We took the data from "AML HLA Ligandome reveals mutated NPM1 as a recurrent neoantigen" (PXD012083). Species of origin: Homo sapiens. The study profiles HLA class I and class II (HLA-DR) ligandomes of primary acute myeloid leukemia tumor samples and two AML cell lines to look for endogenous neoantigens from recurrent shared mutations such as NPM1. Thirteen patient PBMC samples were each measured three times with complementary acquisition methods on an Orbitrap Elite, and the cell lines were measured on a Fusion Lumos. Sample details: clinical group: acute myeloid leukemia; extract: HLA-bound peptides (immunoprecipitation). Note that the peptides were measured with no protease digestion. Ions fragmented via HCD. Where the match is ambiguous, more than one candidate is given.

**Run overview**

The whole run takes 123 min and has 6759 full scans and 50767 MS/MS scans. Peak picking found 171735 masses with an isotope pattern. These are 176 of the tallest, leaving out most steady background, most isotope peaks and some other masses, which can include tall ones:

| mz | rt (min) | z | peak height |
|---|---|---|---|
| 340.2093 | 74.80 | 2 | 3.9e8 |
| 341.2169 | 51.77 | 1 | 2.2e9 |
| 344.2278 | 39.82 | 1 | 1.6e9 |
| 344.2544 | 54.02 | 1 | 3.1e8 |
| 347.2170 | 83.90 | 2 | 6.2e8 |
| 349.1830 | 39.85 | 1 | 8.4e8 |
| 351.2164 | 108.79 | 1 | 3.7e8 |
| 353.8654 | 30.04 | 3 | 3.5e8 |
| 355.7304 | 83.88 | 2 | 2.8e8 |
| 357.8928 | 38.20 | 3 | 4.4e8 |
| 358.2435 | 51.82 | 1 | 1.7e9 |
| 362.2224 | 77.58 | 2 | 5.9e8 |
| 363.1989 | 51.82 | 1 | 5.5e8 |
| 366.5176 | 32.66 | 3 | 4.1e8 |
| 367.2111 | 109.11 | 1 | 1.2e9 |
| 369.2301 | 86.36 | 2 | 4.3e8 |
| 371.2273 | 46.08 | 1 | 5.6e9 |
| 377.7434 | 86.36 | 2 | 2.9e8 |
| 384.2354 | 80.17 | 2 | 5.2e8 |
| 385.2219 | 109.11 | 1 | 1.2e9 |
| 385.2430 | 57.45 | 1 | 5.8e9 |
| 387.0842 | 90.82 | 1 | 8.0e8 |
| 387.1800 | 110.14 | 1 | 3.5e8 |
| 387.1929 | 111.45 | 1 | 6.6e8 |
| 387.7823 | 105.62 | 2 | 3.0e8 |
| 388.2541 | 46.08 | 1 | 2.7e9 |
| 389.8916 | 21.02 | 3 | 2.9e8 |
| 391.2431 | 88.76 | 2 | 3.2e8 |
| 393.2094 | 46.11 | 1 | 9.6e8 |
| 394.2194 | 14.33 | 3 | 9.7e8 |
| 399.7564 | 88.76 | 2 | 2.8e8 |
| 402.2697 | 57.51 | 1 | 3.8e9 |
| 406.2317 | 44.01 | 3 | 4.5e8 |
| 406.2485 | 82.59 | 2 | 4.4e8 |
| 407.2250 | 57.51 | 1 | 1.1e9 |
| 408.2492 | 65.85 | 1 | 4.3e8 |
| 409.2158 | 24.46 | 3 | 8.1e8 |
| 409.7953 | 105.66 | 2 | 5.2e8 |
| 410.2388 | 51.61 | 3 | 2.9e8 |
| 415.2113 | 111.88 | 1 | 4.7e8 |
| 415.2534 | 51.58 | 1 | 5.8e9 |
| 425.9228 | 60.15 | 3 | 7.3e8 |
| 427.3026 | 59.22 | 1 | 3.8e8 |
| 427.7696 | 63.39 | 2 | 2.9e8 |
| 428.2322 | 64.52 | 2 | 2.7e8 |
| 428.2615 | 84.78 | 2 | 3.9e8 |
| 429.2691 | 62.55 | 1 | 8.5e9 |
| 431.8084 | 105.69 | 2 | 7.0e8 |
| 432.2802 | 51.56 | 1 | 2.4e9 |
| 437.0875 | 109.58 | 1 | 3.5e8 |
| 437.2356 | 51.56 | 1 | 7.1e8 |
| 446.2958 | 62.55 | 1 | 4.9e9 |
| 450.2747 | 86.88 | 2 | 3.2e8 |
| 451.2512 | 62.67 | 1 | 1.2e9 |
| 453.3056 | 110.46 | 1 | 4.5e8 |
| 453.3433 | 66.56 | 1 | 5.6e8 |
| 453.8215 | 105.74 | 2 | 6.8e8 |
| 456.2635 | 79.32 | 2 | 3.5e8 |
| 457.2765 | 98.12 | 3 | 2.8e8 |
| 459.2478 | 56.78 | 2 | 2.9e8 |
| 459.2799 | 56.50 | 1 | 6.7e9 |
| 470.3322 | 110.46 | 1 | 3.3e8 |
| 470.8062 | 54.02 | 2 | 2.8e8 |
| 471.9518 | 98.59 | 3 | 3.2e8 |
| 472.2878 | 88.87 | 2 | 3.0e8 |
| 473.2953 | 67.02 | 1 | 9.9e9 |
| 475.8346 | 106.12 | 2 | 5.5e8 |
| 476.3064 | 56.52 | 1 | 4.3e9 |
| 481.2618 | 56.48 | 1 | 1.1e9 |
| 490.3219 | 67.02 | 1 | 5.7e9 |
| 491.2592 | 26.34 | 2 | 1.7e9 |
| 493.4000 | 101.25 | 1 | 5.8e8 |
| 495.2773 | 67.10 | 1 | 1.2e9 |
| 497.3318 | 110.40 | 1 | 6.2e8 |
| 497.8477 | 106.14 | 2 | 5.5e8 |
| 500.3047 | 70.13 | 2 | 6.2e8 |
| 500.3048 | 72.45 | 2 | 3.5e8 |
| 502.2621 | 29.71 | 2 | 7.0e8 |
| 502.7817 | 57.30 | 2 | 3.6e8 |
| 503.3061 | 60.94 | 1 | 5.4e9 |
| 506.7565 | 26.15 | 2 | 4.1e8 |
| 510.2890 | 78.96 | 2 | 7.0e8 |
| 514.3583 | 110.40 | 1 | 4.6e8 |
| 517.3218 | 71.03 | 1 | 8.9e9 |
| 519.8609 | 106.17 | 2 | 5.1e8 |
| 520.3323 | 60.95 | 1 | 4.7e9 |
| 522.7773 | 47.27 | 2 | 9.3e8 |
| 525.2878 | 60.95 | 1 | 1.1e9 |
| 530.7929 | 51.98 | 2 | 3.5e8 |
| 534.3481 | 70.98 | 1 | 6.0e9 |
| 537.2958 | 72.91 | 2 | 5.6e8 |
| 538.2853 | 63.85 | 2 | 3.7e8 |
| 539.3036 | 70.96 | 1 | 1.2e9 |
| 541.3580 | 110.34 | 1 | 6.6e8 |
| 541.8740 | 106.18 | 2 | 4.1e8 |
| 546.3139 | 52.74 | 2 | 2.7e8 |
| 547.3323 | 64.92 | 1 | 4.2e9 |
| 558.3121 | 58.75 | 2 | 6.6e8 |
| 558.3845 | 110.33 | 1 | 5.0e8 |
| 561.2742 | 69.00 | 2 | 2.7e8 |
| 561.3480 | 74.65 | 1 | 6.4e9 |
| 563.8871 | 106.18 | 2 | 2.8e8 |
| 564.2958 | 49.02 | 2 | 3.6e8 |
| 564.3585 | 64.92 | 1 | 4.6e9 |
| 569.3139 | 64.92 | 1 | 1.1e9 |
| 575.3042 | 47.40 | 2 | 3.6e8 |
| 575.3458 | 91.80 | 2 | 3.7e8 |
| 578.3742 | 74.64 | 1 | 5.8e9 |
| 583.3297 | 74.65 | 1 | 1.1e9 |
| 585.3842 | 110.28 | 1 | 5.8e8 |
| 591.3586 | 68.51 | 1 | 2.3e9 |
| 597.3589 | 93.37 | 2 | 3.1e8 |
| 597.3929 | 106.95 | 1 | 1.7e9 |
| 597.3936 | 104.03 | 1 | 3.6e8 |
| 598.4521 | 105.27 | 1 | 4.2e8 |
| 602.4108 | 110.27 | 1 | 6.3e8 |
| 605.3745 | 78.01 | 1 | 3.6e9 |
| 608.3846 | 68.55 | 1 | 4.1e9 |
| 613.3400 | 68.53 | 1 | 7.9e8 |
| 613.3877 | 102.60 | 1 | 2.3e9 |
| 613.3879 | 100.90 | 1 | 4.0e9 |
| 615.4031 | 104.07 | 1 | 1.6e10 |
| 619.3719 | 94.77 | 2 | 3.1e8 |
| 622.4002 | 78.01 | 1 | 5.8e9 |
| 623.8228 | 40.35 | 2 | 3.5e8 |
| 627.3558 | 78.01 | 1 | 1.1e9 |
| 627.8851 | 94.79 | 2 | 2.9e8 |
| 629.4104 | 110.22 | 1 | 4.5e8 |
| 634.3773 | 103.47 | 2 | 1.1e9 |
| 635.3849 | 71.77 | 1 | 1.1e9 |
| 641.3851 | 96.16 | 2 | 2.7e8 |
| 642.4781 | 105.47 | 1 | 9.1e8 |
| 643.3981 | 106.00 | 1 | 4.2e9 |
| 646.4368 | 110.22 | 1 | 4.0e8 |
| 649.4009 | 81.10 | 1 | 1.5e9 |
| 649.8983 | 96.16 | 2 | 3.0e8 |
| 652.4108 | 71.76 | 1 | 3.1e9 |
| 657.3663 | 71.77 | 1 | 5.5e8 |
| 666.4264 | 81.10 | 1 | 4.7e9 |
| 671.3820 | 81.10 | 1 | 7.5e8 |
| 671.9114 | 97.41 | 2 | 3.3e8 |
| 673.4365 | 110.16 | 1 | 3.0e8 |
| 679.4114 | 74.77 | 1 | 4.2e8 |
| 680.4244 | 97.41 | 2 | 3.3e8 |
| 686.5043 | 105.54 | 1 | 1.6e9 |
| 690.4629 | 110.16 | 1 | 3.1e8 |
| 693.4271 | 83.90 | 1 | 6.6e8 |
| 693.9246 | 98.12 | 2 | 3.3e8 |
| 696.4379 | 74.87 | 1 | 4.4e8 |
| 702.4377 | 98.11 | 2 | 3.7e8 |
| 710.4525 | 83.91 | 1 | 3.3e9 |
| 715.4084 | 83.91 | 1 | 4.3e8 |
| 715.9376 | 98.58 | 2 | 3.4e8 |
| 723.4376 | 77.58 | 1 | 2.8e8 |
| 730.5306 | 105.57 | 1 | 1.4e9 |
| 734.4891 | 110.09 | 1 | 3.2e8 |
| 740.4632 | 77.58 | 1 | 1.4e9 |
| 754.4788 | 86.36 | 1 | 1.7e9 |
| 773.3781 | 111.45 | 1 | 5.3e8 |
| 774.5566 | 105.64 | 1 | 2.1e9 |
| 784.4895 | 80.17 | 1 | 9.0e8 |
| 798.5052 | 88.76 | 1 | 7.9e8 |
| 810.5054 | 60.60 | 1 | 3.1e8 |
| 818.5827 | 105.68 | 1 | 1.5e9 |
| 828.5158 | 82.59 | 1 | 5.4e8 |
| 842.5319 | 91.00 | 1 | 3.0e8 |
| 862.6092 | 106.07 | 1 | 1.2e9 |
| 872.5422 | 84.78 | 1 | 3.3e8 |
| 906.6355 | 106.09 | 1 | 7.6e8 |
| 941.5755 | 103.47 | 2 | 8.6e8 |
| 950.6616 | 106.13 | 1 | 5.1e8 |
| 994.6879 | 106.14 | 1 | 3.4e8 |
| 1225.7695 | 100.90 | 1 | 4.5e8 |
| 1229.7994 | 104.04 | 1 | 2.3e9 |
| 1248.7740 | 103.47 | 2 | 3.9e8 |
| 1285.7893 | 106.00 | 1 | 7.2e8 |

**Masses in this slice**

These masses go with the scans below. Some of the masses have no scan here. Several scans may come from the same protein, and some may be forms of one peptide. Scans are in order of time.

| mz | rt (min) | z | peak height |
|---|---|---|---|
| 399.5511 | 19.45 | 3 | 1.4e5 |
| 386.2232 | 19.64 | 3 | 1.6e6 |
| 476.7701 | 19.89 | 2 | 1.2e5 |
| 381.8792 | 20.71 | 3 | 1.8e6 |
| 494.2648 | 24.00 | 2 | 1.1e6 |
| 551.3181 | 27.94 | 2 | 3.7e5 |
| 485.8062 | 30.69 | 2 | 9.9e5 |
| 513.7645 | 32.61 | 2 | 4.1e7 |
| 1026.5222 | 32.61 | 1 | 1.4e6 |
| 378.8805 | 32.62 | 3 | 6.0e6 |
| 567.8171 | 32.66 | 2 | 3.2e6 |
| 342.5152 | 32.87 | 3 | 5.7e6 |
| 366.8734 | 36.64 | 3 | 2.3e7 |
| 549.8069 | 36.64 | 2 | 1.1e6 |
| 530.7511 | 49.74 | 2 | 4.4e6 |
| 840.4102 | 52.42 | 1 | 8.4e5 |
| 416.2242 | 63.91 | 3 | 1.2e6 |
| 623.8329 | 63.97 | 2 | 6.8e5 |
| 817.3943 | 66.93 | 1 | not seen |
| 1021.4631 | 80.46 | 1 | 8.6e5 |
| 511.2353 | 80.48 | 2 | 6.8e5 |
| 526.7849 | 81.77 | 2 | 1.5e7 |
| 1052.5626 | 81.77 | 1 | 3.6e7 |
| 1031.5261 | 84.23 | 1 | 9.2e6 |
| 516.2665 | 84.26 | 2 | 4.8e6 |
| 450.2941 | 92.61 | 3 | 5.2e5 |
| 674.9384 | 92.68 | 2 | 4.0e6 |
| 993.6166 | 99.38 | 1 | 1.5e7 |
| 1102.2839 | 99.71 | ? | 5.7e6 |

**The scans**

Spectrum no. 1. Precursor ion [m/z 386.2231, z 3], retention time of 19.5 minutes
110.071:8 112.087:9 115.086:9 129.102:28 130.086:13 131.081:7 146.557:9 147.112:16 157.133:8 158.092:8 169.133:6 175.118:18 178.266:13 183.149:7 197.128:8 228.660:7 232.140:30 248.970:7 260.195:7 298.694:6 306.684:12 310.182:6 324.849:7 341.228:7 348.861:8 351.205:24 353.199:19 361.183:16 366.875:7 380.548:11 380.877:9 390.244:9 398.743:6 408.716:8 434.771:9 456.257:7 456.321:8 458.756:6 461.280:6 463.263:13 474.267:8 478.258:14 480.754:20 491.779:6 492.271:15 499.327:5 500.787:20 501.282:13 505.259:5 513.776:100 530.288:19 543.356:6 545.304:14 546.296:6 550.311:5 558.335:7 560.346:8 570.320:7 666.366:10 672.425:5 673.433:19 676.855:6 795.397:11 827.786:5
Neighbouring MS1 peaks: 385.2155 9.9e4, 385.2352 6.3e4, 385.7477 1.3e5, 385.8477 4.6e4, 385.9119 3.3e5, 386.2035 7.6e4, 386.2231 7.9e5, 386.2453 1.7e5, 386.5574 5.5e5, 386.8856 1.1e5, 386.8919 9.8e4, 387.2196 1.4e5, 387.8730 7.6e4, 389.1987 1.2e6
Best hit: IARDRALEGR
Chance of being right: 0.99
Source protein: Trafficking protein particle complex subunit 5 (TRAPPC5, Q8IUR0)
Ions assigned: 513.776 (y9-17^2); 232.140 (y2); 351.205 (y6^2); 175.118 (y1); 361.183 (y3); 545.304 (y5); 478.258 (y8-17^2); 463.263 (b8^2); 306.684 (b5^2); 380.548 (precursor-17^3); 666.366 (b6-17); 112.087 (Imm-R-17); 158.092 (y1-17); 157.133 (a2); 474.267 (y4); 408.716 (y7^2); 456.257 (b4); 324.849 (y8^3); 341.228 (b3); 398.743 (b7^2); 491.779 (b9^2)

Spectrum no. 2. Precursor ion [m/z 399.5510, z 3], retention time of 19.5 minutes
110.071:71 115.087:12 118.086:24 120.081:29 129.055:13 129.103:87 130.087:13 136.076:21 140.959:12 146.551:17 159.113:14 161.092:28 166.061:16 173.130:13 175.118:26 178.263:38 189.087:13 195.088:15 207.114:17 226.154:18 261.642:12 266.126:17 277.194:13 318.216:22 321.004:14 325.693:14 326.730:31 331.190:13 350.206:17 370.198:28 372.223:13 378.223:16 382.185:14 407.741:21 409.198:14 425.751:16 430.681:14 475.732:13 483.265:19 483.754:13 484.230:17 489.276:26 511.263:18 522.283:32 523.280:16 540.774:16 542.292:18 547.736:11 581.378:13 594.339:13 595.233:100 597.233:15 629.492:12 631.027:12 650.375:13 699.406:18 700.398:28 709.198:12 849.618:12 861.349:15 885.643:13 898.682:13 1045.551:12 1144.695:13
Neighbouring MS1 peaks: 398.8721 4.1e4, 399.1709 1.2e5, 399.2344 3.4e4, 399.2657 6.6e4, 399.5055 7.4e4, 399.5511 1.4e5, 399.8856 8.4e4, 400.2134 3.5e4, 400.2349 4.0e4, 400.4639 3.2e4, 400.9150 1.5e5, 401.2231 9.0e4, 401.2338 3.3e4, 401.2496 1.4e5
Best hit: unknown

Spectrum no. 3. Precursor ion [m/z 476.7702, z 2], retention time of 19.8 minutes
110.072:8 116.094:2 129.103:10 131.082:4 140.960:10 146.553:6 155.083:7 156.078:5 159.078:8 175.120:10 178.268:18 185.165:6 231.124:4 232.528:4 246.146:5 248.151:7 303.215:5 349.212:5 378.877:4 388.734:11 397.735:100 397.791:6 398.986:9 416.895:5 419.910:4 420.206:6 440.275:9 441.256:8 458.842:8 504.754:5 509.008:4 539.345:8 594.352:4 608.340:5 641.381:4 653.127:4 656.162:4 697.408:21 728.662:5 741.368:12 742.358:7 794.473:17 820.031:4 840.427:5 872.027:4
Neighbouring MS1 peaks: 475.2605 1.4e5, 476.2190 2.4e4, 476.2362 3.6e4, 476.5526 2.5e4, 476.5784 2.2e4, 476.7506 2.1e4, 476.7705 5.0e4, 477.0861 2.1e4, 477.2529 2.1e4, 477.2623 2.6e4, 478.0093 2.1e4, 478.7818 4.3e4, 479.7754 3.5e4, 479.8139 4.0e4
Best hit: ASPGTVHKR
Chance of being right: 0.99
Source protein: SNF-related serine/threonine-protein kinase (SNRK, Q9NRH2)
Ions assigned: 397.735 (y7^2); 697.408 (y6); 794.473 (y7); 388.734 (y7-18^2); 175.120 (y1); 440.275 (y3); 441.256 (y8^2); 159.078 (b2); 110.072 (Imm-H); 539.345 (y4); 155.083 (int PG); 349.212 (y6^2); 303.215 (y2); 131.082 (a2)

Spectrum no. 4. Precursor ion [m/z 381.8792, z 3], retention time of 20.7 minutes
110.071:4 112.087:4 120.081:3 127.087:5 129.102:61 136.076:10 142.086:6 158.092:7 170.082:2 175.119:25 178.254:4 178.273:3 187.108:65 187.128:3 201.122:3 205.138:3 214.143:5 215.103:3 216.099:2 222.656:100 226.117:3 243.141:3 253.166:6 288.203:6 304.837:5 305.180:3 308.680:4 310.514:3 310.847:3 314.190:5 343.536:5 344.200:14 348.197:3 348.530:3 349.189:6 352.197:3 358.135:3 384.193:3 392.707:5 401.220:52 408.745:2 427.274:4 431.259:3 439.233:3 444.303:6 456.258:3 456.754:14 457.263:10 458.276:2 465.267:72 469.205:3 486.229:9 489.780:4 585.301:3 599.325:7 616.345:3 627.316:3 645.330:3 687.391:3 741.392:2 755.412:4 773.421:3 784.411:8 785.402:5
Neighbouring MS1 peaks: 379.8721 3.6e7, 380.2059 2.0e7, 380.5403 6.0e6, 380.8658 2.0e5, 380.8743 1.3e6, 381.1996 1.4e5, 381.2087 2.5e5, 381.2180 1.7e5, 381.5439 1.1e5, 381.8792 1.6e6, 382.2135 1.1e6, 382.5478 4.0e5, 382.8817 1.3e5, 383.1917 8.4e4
Best hit: DVKNAGDLRR
Chance of being right: 0.99
Source protein: EKC/KEOPS complex subunit TPRKB (TPRKB, Q9Y3C4)
Ions assigned: 222.656 (y3^2); 465.267 (y8^2); 187.108 (a2); 401.220 (y7^2); 175.119 (y1); 344.200 (y6^2); 456.754 (y8-17^2); 784.411 (y7-17); 599.325 (y5-17); 158.092 (y1-17); 444.303 (y3); 392.707 (y7-17^2); 343.536 (y9^3); 214.143 (y3-17^2); 314.190 (y2-17); 112.087 (Imm-R-17); 308.680 (y5^2); 427.274 (y3-17); 456.258 (y8-18^2); 687.391 (y6); 215.103 (b2); 439.233 (b4-18); 585.301 (b6); 310.847 (y8^3 iso1); 358.135 (int NAGD); 616.345 (y5); 310.514 (y8^3)

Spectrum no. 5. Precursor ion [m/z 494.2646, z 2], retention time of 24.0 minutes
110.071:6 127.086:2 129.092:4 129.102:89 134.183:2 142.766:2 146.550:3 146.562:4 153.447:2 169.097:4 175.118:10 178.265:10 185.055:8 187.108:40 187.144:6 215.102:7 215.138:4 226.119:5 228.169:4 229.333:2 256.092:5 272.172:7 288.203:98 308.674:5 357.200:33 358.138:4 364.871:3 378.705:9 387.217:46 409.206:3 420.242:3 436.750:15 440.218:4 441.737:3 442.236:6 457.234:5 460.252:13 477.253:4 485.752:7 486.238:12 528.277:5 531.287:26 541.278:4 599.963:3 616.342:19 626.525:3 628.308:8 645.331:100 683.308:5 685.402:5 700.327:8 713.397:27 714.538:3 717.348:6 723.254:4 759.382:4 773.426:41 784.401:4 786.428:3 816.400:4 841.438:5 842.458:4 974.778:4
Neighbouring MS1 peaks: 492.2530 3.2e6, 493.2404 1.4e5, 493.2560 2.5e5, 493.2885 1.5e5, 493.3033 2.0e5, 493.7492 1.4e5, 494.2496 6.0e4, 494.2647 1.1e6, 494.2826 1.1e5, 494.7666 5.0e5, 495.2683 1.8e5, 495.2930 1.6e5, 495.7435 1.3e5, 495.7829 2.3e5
Relative to scan 4, the neutral mass is about 156.10 Da lighter. The peaks in common include that scan's b2 and y1. Shifted by that mass, divided by the ion's charge: scan 4's y3 to 288.203 (y2 here), y5 to 460.252 (y4 here), y6 to 531.287 (y5 here), y8^2 to 387.217 (y7^2 here).
Best hit: DVKNAGDLR
Chance of being right: 0.99
Source protein: EKC/KEOPS complex subunit TPRKB (TPRKB, Q9Y3C4)
Ions assigned: 645.331 (y6); 288.203 (y2); 387.217 (y7^2); 773.426 (y7); 187.108 (a2); 531.287 (y5); 436.750 (y8^2); 460.252 (y4); 175.118 (y1); 378.705 (y7-17^2); 628.308 (y6-17); 700.327 (b7); 485.752 (precursor-17^2); 215.102 (b2); 442.236 (y4-18); 528.277 (b5); 440.218 (b4-17); 358.138 (int NAGD); 228.169 (int VK)

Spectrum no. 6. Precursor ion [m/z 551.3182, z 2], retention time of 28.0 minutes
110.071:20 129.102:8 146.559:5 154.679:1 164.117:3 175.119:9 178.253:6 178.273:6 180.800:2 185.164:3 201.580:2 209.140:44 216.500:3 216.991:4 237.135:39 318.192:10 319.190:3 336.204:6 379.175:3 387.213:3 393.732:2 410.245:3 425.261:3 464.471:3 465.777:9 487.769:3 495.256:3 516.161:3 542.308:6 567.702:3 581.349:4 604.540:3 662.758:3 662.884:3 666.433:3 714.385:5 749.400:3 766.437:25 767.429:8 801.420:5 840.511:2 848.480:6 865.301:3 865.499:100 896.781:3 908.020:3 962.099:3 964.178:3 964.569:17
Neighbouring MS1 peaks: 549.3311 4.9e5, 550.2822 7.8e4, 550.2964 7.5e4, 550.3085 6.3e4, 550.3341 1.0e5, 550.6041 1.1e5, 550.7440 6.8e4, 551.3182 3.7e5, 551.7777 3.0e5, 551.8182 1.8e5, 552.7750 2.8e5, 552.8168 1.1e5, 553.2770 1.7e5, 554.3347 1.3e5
Best hit: HVVGQGVLHR
Chance of being right: 0.99
Source protein: 2-oxoglutarate and iron-dependent oxygenase domain-containing protein 2 (OGFOD2, Q6N063)
Ions assigned: 865.499 (y8); 209.140 (a2); 237.135 (b2); 766.437 (y7); 110.071 (Imm-H); 964.569 (y9); 318.192 (b3-18); 175.119 (y1); 848.480 (y8-17); 542.308 (precursor-18^2); 336.204 (b3); 581.349 (y5); 387.213 (b8-17^2); 425.261 (y3); 749.400 (y7-17)

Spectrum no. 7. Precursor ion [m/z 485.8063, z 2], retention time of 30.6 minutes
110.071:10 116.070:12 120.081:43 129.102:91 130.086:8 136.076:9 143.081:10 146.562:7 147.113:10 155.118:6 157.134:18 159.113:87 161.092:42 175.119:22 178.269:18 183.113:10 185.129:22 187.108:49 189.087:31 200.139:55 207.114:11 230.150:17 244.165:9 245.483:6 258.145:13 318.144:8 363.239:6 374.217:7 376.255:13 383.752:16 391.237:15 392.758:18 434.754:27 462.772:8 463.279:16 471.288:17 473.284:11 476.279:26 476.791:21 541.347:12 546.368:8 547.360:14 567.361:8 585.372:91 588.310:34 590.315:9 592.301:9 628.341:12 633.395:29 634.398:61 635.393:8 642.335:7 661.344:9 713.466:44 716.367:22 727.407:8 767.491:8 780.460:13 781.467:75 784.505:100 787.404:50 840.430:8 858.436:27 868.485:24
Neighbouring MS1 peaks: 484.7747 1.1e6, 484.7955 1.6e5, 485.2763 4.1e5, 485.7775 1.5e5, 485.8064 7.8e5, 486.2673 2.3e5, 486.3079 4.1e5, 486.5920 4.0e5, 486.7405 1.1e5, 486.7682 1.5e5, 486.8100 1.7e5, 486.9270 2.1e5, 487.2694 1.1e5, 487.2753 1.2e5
Best hit: SVAKTPVLR
Chance of being right: 0.75
Alternatives: other - 0.25
Source protein: RecQ-like DNA helicase BLM (BLM, P54132), if the peptide is right
Ions assigned: 784.505 (y7); 585.372 (y5); 159.113 (a2); 187.108 (b2); 713.466 (y6); 175.119 (y1); 392.758 (y7^2); 230.150 (a3); 383.752 (y7-18^2); 258.145 (b3); 567.361 (y5-18)

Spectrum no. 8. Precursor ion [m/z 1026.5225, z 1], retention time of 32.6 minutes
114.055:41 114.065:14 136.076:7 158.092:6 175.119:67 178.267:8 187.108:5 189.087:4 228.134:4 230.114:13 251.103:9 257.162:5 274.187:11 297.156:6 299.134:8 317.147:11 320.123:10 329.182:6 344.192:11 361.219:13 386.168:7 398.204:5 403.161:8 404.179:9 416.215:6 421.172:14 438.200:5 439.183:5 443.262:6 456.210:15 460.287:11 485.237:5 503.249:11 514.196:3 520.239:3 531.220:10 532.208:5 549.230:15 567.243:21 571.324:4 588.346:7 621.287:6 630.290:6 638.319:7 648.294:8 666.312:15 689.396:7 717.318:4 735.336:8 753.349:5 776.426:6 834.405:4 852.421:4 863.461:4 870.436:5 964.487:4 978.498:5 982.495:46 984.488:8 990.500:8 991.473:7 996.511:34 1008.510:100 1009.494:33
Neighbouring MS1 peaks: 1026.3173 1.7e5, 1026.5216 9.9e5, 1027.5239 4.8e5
Best hit: YSSTQVSVR
Chance of being right: 0.99
Source protein: Dolichyl-diphosphooligosaccharide--protein glycosyltransferase 48 kDa subunit (DDOST, P39656)
Ions assigned: 1008.510 (precursor-18); 175.119 (y1); 1009.494 (precursor-17); 567.243 (b5); 549.230 (b5-18); 666.312 (b6); 421.172 (b4-18); 230.114 (int TQ); 361.219 (y3); 274.187 (y2); 460.287 (y4); 317.147 (int STQ); 404.179 (int SSTQ); 251.103 (b2); 735.336 (b7-18); 648.294 (b6-18); 299.134 (int STQ-18); 588.346 (y5); 136.076 (Imm-Y); 689.396 (y6); 638.319 (a6); 416.215 (int STQV); 776.426 (y7); 443.262 (y4-17); 329.182 (int TQV); 753.349 (b7); 439.183 (b4); 187.108 (int VS); 571.324 (y5-17); 852.421 (b8); 228.134 (int QV); 834.405 (b8-18); 863.461 (y8); 189.087 (int ST)

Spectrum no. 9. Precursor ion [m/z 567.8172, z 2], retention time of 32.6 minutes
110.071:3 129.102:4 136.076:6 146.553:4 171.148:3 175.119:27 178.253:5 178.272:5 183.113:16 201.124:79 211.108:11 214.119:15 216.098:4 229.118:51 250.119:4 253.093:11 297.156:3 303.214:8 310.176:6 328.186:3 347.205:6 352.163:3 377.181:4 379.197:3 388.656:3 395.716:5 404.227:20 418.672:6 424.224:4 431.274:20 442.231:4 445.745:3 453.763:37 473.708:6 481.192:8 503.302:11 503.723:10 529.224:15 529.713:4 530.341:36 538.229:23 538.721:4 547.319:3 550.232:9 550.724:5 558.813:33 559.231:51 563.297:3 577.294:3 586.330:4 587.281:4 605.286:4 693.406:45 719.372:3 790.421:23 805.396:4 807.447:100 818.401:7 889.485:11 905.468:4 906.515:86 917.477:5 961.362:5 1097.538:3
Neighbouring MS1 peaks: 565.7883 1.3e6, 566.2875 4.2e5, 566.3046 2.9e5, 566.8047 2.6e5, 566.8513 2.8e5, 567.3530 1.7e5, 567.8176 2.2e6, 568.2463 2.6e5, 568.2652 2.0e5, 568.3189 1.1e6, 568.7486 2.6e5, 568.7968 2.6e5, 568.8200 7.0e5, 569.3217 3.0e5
Best hit: EVVNYVQKR
Chance of being right: 0.99
Source protein: RecQ-mediated genome instability protein 1 (RMI1, Q9H9A7)
Ions assigned: 807.447 (y6); 906.515 (y7); 201.124 (a2); 229.118 (b2); 693.406 (y5); 453.763 (y7^2); 530.341 (y4); 558.813 (precursor-18^2); 175.119 (y1); 790.421 (y6-17); 404.227 (y6^2); 431.274 (y3); 214.119 (int VN); 889.485 (y7-17); 211.108 (b2-18); 503.302 (y8^2); 303.214 (y2); 310.176 (b3-18); 136.076 (Imm-Y); 347.205 (y5^2); 395.716 (y6-17^2); 587.281 (b5-18); 424.224 (b4-18); 605.286 (b5); 377.181 (int VNY); 442.231 (b4); 577.294 (a5); 328.186 (b3)

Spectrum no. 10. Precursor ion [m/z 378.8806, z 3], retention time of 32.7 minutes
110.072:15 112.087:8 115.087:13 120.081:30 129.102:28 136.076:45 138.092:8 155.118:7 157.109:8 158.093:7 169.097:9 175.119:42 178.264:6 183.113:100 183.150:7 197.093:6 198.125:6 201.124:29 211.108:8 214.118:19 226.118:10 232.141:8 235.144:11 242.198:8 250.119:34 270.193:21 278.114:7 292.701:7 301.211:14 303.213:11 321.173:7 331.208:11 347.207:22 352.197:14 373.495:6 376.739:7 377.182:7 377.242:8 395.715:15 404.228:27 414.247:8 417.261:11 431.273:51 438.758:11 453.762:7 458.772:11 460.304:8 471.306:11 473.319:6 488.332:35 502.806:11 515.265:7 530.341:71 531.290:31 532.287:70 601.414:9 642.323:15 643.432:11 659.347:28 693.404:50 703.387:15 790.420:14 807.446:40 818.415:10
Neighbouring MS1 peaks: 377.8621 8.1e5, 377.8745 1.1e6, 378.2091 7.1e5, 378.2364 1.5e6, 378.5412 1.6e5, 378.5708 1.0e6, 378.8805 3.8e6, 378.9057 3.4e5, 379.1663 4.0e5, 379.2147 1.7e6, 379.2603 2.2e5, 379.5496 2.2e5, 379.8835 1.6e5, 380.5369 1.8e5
The same neutral mass as scan 9, at another charge and at about the same time. Shared peaks include scan 9's y2, y3, y4, y5, y5^2, y6, y6^2 and y7^2.
Best hit: EVVNYVQKR
Chance of being right: 0.99
Source protein: RecQ-mediated genome instability protein 1 (RMI1, Q9H9A7)
Ions assigned: 530.341 (y4); 431.273 (y3); 693.404 (y5); 136.076 (Imm-Y); 175.119 (y1); 807.446 (y6); 201.124 (a2); 404.228 (y6^2); 347.207 (y5^2); 395.715 (y6-17^2); 790.420 (y6-17); 303.213 (y2); 414.247 (y3-17); 211.108 (b2-18); 157.109 (y1-18); 112.087 (Imm-R-17); 377.182 (int VNY); 453.762 (y7^2); 158.093 (y1-17)

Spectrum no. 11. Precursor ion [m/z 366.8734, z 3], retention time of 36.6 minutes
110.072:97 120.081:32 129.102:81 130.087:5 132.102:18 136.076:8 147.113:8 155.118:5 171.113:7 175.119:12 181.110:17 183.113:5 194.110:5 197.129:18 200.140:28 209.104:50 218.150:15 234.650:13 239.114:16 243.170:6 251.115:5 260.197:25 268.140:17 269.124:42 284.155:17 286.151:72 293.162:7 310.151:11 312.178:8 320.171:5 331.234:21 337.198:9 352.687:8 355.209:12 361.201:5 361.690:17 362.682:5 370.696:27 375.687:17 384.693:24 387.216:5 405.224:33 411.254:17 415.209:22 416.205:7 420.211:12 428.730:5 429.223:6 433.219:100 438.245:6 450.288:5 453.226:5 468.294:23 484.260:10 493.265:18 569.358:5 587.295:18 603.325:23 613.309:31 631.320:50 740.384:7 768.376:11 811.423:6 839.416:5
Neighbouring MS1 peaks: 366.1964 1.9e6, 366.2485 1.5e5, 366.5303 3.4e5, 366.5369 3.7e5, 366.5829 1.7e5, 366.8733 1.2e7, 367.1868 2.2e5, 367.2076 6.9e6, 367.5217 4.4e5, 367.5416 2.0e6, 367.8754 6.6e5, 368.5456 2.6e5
Best hit: ERFPTHAKL
Chance of being right: 0.99
Source protein: Zinc finger protein ZXDC (ZXDC, Q2QGD7)
Ions assigned: 433.219 (b3); 110.072 (Imm-H); 286.151 (b2); 209.104 (int HA); 631.320 (b5); 269.124 (b2-17); 405.224 (a3); 120.081 (Imm-F); 613.309 (b5-18); 200.140 (int AK); 260.197 (y2); 384.693 (b6^2); 603.325 (a5); 468.294 (y4); 415.209 (b3-18); 331.234 (y3); 132.102 (y1); 181.110 (int HA-28); 375.687 (b6-18^2); 268.140 (b2-18); 239.114 (int TH); 234.650 (y4^2); 420.211 (b7^2); 310.151 (int THA); 768.376 (b6); 484.260 (b8^2); 337.198 (int HAK); 740.384 (a6); 438.245 (int THAK); 811.423 (a7); 243.170 (y2-17); 361.201 (precursor-17^3); 839.416 (b7)

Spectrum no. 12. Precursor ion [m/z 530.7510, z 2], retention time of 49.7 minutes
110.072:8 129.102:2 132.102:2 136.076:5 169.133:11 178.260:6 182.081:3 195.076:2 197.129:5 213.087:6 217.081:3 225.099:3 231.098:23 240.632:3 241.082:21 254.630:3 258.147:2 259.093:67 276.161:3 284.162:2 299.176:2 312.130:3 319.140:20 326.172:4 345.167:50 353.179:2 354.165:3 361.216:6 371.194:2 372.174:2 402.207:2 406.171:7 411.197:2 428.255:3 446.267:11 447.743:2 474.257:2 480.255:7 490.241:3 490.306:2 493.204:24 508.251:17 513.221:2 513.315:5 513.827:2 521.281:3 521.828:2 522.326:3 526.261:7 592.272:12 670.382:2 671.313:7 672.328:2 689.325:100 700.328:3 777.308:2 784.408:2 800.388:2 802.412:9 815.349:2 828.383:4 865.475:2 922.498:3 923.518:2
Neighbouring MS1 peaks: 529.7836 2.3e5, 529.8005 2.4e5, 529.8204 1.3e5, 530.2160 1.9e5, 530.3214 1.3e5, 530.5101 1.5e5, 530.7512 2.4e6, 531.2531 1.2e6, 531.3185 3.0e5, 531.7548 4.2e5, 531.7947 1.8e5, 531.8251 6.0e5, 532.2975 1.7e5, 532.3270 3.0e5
Best hit: EEIPVSSHY
Chance of being right: 0.99
Source protein: RecQ-like DNA helicase BLM (BLM, P54132)
Ions assigned: 689.325 (y6); 259.093 (b2); 345.167 (y6^2); 493.204 (y4); 231.098 (a2); 241.082 (b2-18); 319.140 (y2); 508.251 (int PVSSH); 592.272 (y5); 169.133 (int PV-28); 802.412 (y7); 110.072 (Imm-H); 406.171 (y3); 671.313 (y6-18); 136.076 (Imm-Y); 197.129 (int PV); 182.081 (y1); 225.099 (int SH); 354.165 (b3-18); 312.130 (int SSH); 284.162 (int PVS); 411.197 (int VSSH); 372.174 (b3); 371.194 (int PVSS)

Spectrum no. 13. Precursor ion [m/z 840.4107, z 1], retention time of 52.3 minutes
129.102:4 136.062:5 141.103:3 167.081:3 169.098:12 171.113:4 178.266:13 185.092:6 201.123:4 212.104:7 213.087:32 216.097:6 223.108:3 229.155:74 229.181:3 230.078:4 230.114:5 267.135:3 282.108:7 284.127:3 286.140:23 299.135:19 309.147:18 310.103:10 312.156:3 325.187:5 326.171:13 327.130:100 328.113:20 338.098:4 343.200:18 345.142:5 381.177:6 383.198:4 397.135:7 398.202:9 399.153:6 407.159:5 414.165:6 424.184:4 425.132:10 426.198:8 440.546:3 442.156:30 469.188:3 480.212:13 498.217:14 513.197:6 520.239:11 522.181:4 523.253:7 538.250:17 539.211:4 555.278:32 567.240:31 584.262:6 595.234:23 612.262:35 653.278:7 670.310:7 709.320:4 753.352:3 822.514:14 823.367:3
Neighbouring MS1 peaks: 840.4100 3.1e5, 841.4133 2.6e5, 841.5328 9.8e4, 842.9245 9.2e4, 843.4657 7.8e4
Best hit: VADPDNPL
Chance of being right: 0.99
Source protein: Dolichyl-diphosphooligosaccharide--protein glycosyltransferase 48 kDa subunit (DDOST, P39656)
Ions assigned: 327.130 (int PDN); 229.155 (y2); 612.262 (b6); 555.278 (y5); 442.156 (int DPDN); 595.234 (b6-17); 286.140 (b3); 328.113 (int DPD); 343.200 (y3); 538.250 (y5-17); 498.217 (b5); 480.212 (b5-18); 670.310 (y6); 653.278 (y6-17); 399.153 (int ADPD); 325.187 (y3-18); 709.320 (b7); 424.184 (int PDNP); 383.198 (b4); 171.113 (b2); 284.127 (int ADP); 823.367 (precursor-17)

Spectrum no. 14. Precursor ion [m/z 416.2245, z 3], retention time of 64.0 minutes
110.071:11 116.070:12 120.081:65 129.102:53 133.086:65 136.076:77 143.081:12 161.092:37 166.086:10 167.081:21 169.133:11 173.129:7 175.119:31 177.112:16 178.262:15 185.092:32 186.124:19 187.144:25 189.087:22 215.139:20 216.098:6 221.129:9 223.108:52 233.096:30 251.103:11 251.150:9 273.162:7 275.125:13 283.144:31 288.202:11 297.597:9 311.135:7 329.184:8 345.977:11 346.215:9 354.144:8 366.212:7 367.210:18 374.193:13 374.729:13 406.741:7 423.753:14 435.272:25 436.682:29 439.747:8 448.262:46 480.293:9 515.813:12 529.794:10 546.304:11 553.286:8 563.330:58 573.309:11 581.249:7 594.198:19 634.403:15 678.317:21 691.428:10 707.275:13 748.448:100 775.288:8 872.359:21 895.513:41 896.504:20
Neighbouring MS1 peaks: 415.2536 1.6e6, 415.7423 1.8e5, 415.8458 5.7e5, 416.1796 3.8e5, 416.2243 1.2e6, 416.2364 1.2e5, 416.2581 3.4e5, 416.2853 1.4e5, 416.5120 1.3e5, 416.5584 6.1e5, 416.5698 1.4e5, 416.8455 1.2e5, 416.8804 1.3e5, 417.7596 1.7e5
Best hit: TSYFGKQFLR
Chance of being right: 0.99
Source protein: Golgi apparatus membrane protein TVP23 homolog B (TVP23B, Q9NYZ1)
Ions assigned: 748.448 (y6); 136.076 (Imm-Y); 120.081 (Imm-F); 563.330 (y4); 223.108 (int SY-28); 448.262 (y7^2); 895.513 (y7); 161.092 (a2); 175.119 (y1); 435.272 (y3); 189.087 (b2); 186.124 (int GK); 374.729 (y6^2); 288.202 (y2); 573.309 (y9^2); 251.103 (int SY); 546.304 (y4-17); 691.428 (y5); 529.794 (y8^2); 346.215 (y5^2); 439.747 (y7-17^2); 366.212 (y6-17^2)

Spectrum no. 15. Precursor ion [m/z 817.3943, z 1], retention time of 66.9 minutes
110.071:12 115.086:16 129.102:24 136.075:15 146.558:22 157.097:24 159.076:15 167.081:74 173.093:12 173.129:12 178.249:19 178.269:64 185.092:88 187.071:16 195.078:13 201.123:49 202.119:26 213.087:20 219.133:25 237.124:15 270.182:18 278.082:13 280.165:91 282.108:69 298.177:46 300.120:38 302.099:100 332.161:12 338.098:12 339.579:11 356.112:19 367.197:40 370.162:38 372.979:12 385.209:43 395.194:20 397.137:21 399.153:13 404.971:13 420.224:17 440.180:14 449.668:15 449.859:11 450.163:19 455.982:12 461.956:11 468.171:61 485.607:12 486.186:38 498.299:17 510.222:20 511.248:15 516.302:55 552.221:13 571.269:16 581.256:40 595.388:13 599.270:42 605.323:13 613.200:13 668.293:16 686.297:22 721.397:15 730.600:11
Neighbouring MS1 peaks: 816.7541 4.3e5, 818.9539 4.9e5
Best hit: ADDPSLSL
Chance of being right: 0.90
Source protein: Dolichyl-diphosphooligosaccharide--protein glycosyltransferase 48 kDa subunit (DDOST, P39656)
Ions assigned: 302.099 (b3); 280.165 (int PSL-18); 282.108 (int DPS-18); 468.171 (b5-18); 516.302 (y5); 201.123 (y2-18); 298.177 (int PSL); 385.209 (int PSLS); 599.270 (b6); 581.256 (b6-18); 486.186 (b5); 300.120 (int DPS); 219.133 (y2); 686.297 (b7); 498.299 (y5-18); 187.071 (b2); 668.293 (b7-18); 571.269 (a6); 159.076 (a2); 399.153 (b4)

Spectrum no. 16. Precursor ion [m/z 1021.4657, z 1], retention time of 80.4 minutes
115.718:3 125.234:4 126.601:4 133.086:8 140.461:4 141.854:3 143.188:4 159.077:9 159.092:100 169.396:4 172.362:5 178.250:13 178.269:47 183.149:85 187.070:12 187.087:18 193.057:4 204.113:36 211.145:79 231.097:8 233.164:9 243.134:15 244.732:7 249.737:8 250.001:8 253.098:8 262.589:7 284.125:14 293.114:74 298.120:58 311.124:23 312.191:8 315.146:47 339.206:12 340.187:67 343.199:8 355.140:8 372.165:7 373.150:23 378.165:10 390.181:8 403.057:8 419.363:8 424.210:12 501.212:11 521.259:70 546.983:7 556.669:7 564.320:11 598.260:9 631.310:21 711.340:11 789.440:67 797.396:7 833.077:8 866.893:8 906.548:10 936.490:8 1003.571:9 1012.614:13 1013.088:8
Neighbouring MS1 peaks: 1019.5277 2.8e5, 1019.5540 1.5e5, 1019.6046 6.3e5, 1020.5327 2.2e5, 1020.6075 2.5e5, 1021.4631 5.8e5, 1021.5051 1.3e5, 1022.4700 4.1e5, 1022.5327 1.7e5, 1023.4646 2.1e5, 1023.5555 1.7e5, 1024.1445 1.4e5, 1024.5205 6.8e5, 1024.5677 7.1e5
Best hit: GEWQPIEY
Chance of being right: 0.99
Source protein: Acyl-CoA 6-desaturase (FADS2, O95864)
Ions assigned: 159.092 (Imm-W); 293.114 (y2-18); 521.259 (y4); 340.187 (int PIE); 311.124 (y2); 373.150 (b3); 631.310 (y5-18); 187.070 (b2); 424.210 (y3); 501.212 (b4); 711.340 (b6); 159.077 (a2); 598.260 (b5)

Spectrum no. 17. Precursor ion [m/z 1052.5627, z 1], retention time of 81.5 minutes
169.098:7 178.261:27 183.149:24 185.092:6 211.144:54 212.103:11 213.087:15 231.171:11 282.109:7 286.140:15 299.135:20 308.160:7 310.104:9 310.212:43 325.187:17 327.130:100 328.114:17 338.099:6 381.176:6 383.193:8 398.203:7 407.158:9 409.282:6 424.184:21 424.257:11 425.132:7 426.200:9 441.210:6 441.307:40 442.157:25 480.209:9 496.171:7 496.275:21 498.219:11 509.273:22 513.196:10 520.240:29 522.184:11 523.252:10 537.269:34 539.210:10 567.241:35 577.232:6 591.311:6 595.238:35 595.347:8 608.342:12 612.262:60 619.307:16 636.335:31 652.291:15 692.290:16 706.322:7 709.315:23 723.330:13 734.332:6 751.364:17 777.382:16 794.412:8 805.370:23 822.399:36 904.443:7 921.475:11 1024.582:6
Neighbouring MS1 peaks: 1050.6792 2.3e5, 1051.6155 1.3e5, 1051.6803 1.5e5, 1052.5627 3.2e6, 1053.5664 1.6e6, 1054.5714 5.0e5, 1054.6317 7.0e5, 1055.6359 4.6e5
Relative to scan 13, this peptide measures about 212.15 Da heavier. Shared peaks include scan 13's b3, b4, b5, b6 and b7. Shifted by that mass: scan 13's y2 to 441.307 (y4 here).
Best hit: VADPDNPLVL
Chance of being right: 0.99
Source protein: Dolichyl-diphosphooligosaccharide--protein glycosyltransferase 48 kDa subunit (DDOST, P39656)
Ions assigned: 327.130 (int PDN); 612.262 (b6); 310.212 (int PLV); 441.307 (y4); 822.399 (b8); 595.238 (b6-17); 537.269 (int PDNPL); 636.335 (int PDNPLV); 442.157 (int DPDN); 709.315 (b7); 805.370 (b8-17); 424.184 (int PDNP); 328.114 (int DPD); 325.187 (int NPL); 692.290 (b7-17); 286.140 (b3); 231.171 (y2); 498.219 (b5); 921.475 (b9); 424.257 (int NPLV); 480.209 (b5-18); 383.193 (b4); 904.443 (b9-17)

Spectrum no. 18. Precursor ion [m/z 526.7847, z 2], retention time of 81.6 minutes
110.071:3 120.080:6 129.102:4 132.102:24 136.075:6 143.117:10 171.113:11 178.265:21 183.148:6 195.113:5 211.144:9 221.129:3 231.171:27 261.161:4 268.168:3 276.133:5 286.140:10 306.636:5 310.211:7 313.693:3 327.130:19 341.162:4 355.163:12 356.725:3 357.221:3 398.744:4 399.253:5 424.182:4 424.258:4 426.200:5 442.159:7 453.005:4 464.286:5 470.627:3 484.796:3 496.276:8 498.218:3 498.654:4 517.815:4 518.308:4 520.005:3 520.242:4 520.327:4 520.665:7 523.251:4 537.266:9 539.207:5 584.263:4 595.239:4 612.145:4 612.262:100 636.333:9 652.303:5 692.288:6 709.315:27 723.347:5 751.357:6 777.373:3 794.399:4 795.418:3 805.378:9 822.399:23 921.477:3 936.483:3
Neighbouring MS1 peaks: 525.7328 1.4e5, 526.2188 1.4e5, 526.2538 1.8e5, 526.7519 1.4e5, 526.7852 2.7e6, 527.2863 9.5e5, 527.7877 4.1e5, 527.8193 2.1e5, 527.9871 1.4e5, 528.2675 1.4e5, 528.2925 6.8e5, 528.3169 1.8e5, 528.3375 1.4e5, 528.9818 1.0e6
The same neutral mass as scan 17, in a different charge state and at about the same time. The peaks in common include scan 17's b3, b5, b6, b7, b8 and y2.
Best hit: VADPDNPLVL
Chance of being right: 0.99
Source protein: Dolichyl-diphosphooligosaccharide--protein glycosyltransferase 48 kDa subunit (DDOST, P39656)
Ions assigned: 612.262 (b6); 231.171 (y2); 709.315 (b7); 132.102 (y1); 822.399 (b8); 327.130 (int PDN); 171.113 (b2); 286.140 (b3); 143.117 (a2); 537.266 (int PDNPL); 805.378 (b8-17); 636.333 (int PDNPLV); 211.144 (int PL); 310.211 (int PLV); 442.159 (int DPDN); 183.148 (int PL-28); 692.288 (b7-17); 595.239 (b6-17); 794.399 (a8); 424.182 (int PDNP); 584.263 (a6); 424.258 (int NPLV); 498.218 (b5)

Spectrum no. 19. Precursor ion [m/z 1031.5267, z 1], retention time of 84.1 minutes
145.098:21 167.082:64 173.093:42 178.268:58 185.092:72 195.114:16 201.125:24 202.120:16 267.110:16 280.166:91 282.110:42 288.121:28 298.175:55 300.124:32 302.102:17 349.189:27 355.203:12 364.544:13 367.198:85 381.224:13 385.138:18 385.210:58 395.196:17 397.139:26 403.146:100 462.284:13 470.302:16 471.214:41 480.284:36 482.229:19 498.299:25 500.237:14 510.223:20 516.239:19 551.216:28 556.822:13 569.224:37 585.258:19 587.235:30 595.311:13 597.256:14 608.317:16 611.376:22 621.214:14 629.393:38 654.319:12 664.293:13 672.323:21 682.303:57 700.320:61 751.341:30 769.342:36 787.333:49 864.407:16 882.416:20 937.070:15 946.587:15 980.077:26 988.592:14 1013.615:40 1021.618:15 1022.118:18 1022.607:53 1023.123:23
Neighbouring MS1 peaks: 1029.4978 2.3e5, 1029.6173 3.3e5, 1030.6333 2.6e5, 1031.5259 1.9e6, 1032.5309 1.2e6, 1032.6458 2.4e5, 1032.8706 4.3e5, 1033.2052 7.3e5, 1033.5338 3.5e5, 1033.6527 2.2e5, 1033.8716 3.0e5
Best hit: TADDPSLSLI
Chance of being right: 0.95
Source protein: Dolichyl-diphosphooligosaccharide--protein glycosyltransferase 48 kDa subunit (DDOST, P39656)
Ions assigned: 403.146 (b4); 700.320 (b7); 385.210 (int PSLS); 682.303 (b7-18); 173.093 (b2); 629.393 (y6); 569.224 (b6-18); 769.342 (b8-18); 587.235 (b6); 288.121 (b3); 498.299 (int PSLSL); 611.376 (y6-18); 145.098 (a2); 672.323 (a7); 302.102 (int ADD)

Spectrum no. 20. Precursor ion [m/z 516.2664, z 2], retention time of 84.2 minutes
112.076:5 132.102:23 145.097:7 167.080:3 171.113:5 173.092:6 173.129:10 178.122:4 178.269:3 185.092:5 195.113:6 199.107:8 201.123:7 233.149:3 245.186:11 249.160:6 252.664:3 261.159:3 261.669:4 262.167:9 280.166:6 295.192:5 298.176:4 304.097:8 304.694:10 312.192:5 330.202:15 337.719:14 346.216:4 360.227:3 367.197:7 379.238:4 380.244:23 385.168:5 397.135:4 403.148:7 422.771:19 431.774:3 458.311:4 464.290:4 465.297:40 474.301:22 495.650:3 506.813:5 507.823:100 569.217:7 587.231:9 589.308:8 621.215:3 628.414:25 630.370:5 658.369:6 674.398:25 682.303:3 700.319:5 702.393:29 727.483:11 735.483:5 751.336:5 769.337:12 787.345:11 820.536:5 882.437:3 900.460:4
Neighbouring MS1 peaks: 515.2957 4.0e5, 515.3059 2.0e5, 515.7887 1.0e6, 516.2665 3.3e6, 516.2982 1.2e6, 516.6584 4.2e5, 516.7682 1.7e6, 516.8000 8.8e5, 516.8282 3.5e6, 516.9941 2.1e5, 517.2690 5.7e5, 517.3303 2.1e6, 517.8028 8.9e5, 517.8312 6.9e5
Same neutral mass as scan 19, in a different charge state and at about the same time. Recurring here: scan 19's b2, b4, b6 and b7.
Best hit: TADDPSLSLI
Chance of being right: 0.95
Source protein: Dolichyl-diphosphooligosaccharide--protein glycosyltransferase 48 kDa subunit (DDOST, P39656)
Ions assigned: 132.102 (y1); 769.337 (b8-18); 787.345 (b8); 245.186 (y2); 587.231 (b6); 569.217 (b6-18); 145.097 (a2); 403.148 (b4); 173.092 (b2); 700.319 (b7); 682.303 (b7-18)

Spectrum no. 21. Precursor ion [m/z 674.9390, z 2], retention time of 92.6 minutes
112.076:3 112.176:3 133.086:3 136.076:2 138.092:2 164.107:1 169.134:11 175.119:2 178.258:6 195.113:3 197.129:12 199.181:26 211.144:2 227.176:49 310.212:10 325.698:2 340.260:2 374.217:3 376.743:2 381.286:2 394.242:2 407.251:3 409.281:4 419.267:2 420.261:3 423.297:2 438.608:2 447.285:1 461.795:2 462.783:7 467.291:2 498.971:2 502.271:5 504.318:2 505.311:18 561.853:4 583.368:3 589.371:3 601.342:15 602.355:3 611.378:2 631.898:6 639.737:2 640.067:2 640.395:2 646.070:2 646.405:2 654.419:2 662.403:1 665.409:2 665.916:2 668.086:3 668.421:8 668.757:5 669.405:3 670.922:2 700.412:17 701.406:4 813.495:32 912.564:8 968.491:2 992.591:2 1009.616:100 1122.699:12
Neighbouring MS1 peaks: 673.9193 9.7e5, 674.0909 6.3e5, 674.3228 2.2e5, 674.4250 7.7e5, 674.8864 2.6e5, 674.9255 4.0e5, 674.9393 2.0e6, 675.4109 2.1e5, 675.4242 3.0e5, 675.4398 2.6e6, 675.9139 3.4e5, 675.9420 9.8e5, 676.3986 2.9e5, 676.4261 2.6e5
Best hit: IIIPVLVVQAQR
Chance of being right: 0.99
Source protein: Interferon-induced transmembrane protein 2 (IFITM2, Q01629)
Ions assigned: 1009.616 (y9); 227.176 (b2); 813.495 (y7); 199.181 (a2); 505.311 (y9^2); 700.412 (y6); 601.342 (y5); 197.129 (int PV); 1122.699 (y10); 169.134 (int PV-28); 310.212 (int IPV); 912.564 (y8); 502.271 (y4); 561.853 (y10^2); 409.281 (int PVLV); 374.217 (y3); 407.251 (y7^2); 175.119 (y1); 340.260 (b3); 423.297 (int IIPV); 211.144 (int IP); 992.591 (y9-17)

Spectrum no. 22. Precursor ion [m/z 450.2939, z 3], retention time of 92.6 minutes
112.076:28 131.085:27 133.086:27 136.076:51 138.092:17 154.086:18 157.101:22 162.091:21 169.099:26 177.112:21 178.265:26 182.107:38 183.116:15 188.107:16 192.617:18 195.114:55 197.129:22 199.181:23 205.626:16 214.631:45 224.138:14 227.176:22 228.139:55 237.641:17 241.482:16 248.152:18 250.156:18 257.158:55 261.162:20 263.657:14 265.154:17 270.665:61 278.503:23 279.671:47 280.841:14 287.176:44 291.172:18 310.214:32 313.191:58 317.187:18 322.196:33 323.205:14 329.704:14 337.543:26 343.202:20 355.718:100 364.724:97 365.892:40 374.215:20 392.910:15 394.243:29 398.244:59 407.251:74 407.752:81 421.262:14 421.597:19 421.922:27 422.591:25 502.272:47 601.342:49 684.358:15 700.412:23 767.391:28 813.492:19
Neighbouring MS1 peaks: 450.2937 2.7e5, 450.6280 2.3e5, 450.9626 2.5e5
Same neutral mass as scan 21, in a different charge state and at about the same time. The peaks in common include scan 21's b2, y3, y4, y5, y6, y7 and y7^2.
Best hit: IIIPVLVVQAQR
Chance of being right: 0.90
Source protein: Interferon-induced transmembrane protein 2 (IFITM2, Q01629)
Ions assigned: 407.251 (y7^2); 601.342 (y5); 502.272 (y4); 199.181 (a2); 700.412 (y6); 227.176 (b2); 374.215 (y3); 813.492 (y7)

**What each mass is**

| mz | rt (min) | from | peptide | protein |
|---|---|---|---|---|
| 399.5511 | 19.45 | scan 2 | no label | - |
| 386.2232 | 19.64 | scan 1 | IARDRALEGR | TRAPPC5 |
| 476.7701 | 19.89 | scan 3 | ASPGTVHKR | SNRK |
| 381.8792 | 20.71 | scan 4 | DVKNAGDLRR | TPRKB |
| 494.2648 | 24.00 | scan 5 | DVKNAGDLR | TPRKB |
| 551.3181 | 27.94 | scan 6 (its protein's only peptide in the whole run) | HVVGQGVLHR | OGFOD2 (rests on one peptide) |
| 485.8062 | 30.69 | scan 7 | SVAKTPVLR (uncertain) | BLM, if the peptide is right |
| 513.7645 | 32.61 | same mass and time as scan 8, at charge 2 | YSSTQVSVR | DDOST |
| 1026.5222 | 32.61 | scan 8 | YSSTQVSVR | DDOST |
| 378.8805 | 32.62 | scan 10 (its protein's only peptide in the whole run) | EVVNYVQKR | RMI1 (rests on one peptide) |
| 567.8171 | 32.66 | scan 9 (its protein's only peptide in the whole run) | EVVNYVQKR | RMI1 (rests on one peptide) |
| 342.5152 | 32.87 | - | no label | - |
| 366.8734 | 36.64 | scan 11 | ERFPTHAKL | ZXDC |
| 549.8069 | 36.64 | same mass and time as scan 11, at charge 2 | ERFPTHAKL | ZXDC |
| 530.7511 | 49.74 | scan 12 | EEIPVSSHY | BLM |
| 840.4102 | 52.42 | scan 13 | VADPDNPL | DDOST |
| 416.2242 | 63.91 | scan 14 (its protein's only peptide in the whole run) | TSYFGKQFLR | TVP23B (rests on one peptide) |
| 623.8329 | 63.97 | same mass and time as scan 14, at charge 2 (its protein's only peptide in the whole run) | TSYFGKQFLR | TVP23B (rests on one peptide) |
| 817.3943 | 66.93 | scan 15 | ADDPSLSL | DDOST |
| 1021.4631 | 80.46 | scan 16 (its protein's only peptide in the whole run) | GEWQPIEY | FADS2 (rests on one peptide) |
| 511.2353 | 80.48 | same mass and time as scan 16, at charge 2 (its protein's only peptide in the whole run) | GEWQPIEY | FADS2 (rests on one peptide) |
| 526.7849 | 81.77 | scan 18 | VADPDNPLVL | DDOST |
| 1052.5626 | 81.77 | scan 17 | VADPDNPLVL | DDOST |
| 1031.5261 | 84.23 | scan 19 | TADDPSLSLI | DDOST |
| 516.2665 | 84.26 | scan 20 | TADDPSLSLI | DDOST |
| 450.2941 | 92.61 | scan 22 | IIIPVLVVQAQR | IFITM2 |
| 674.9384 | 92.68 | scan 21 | IIIPVLVVQAQR | IFITM2 |
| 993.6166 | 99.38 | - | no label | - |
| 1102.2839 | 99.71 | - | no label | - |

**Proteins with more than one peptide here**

- Scans 4 and 5: 2 peptides of EKC/KEOPS complex subunit TPRKB (TPRKB, Q9Y3C4). These scans cover residues 22-31 of its 175 residues.
- Scans 8, 13, 15, 17, 18, 19 and 20: 5 peptides of Dolichyl-diphosphooligosaccharide--protein glycosyltransferase 48 kDa subunit (DDOST, P39656). These scans cover residues 78-87, 203-212 and 403-411 of its 456 residues.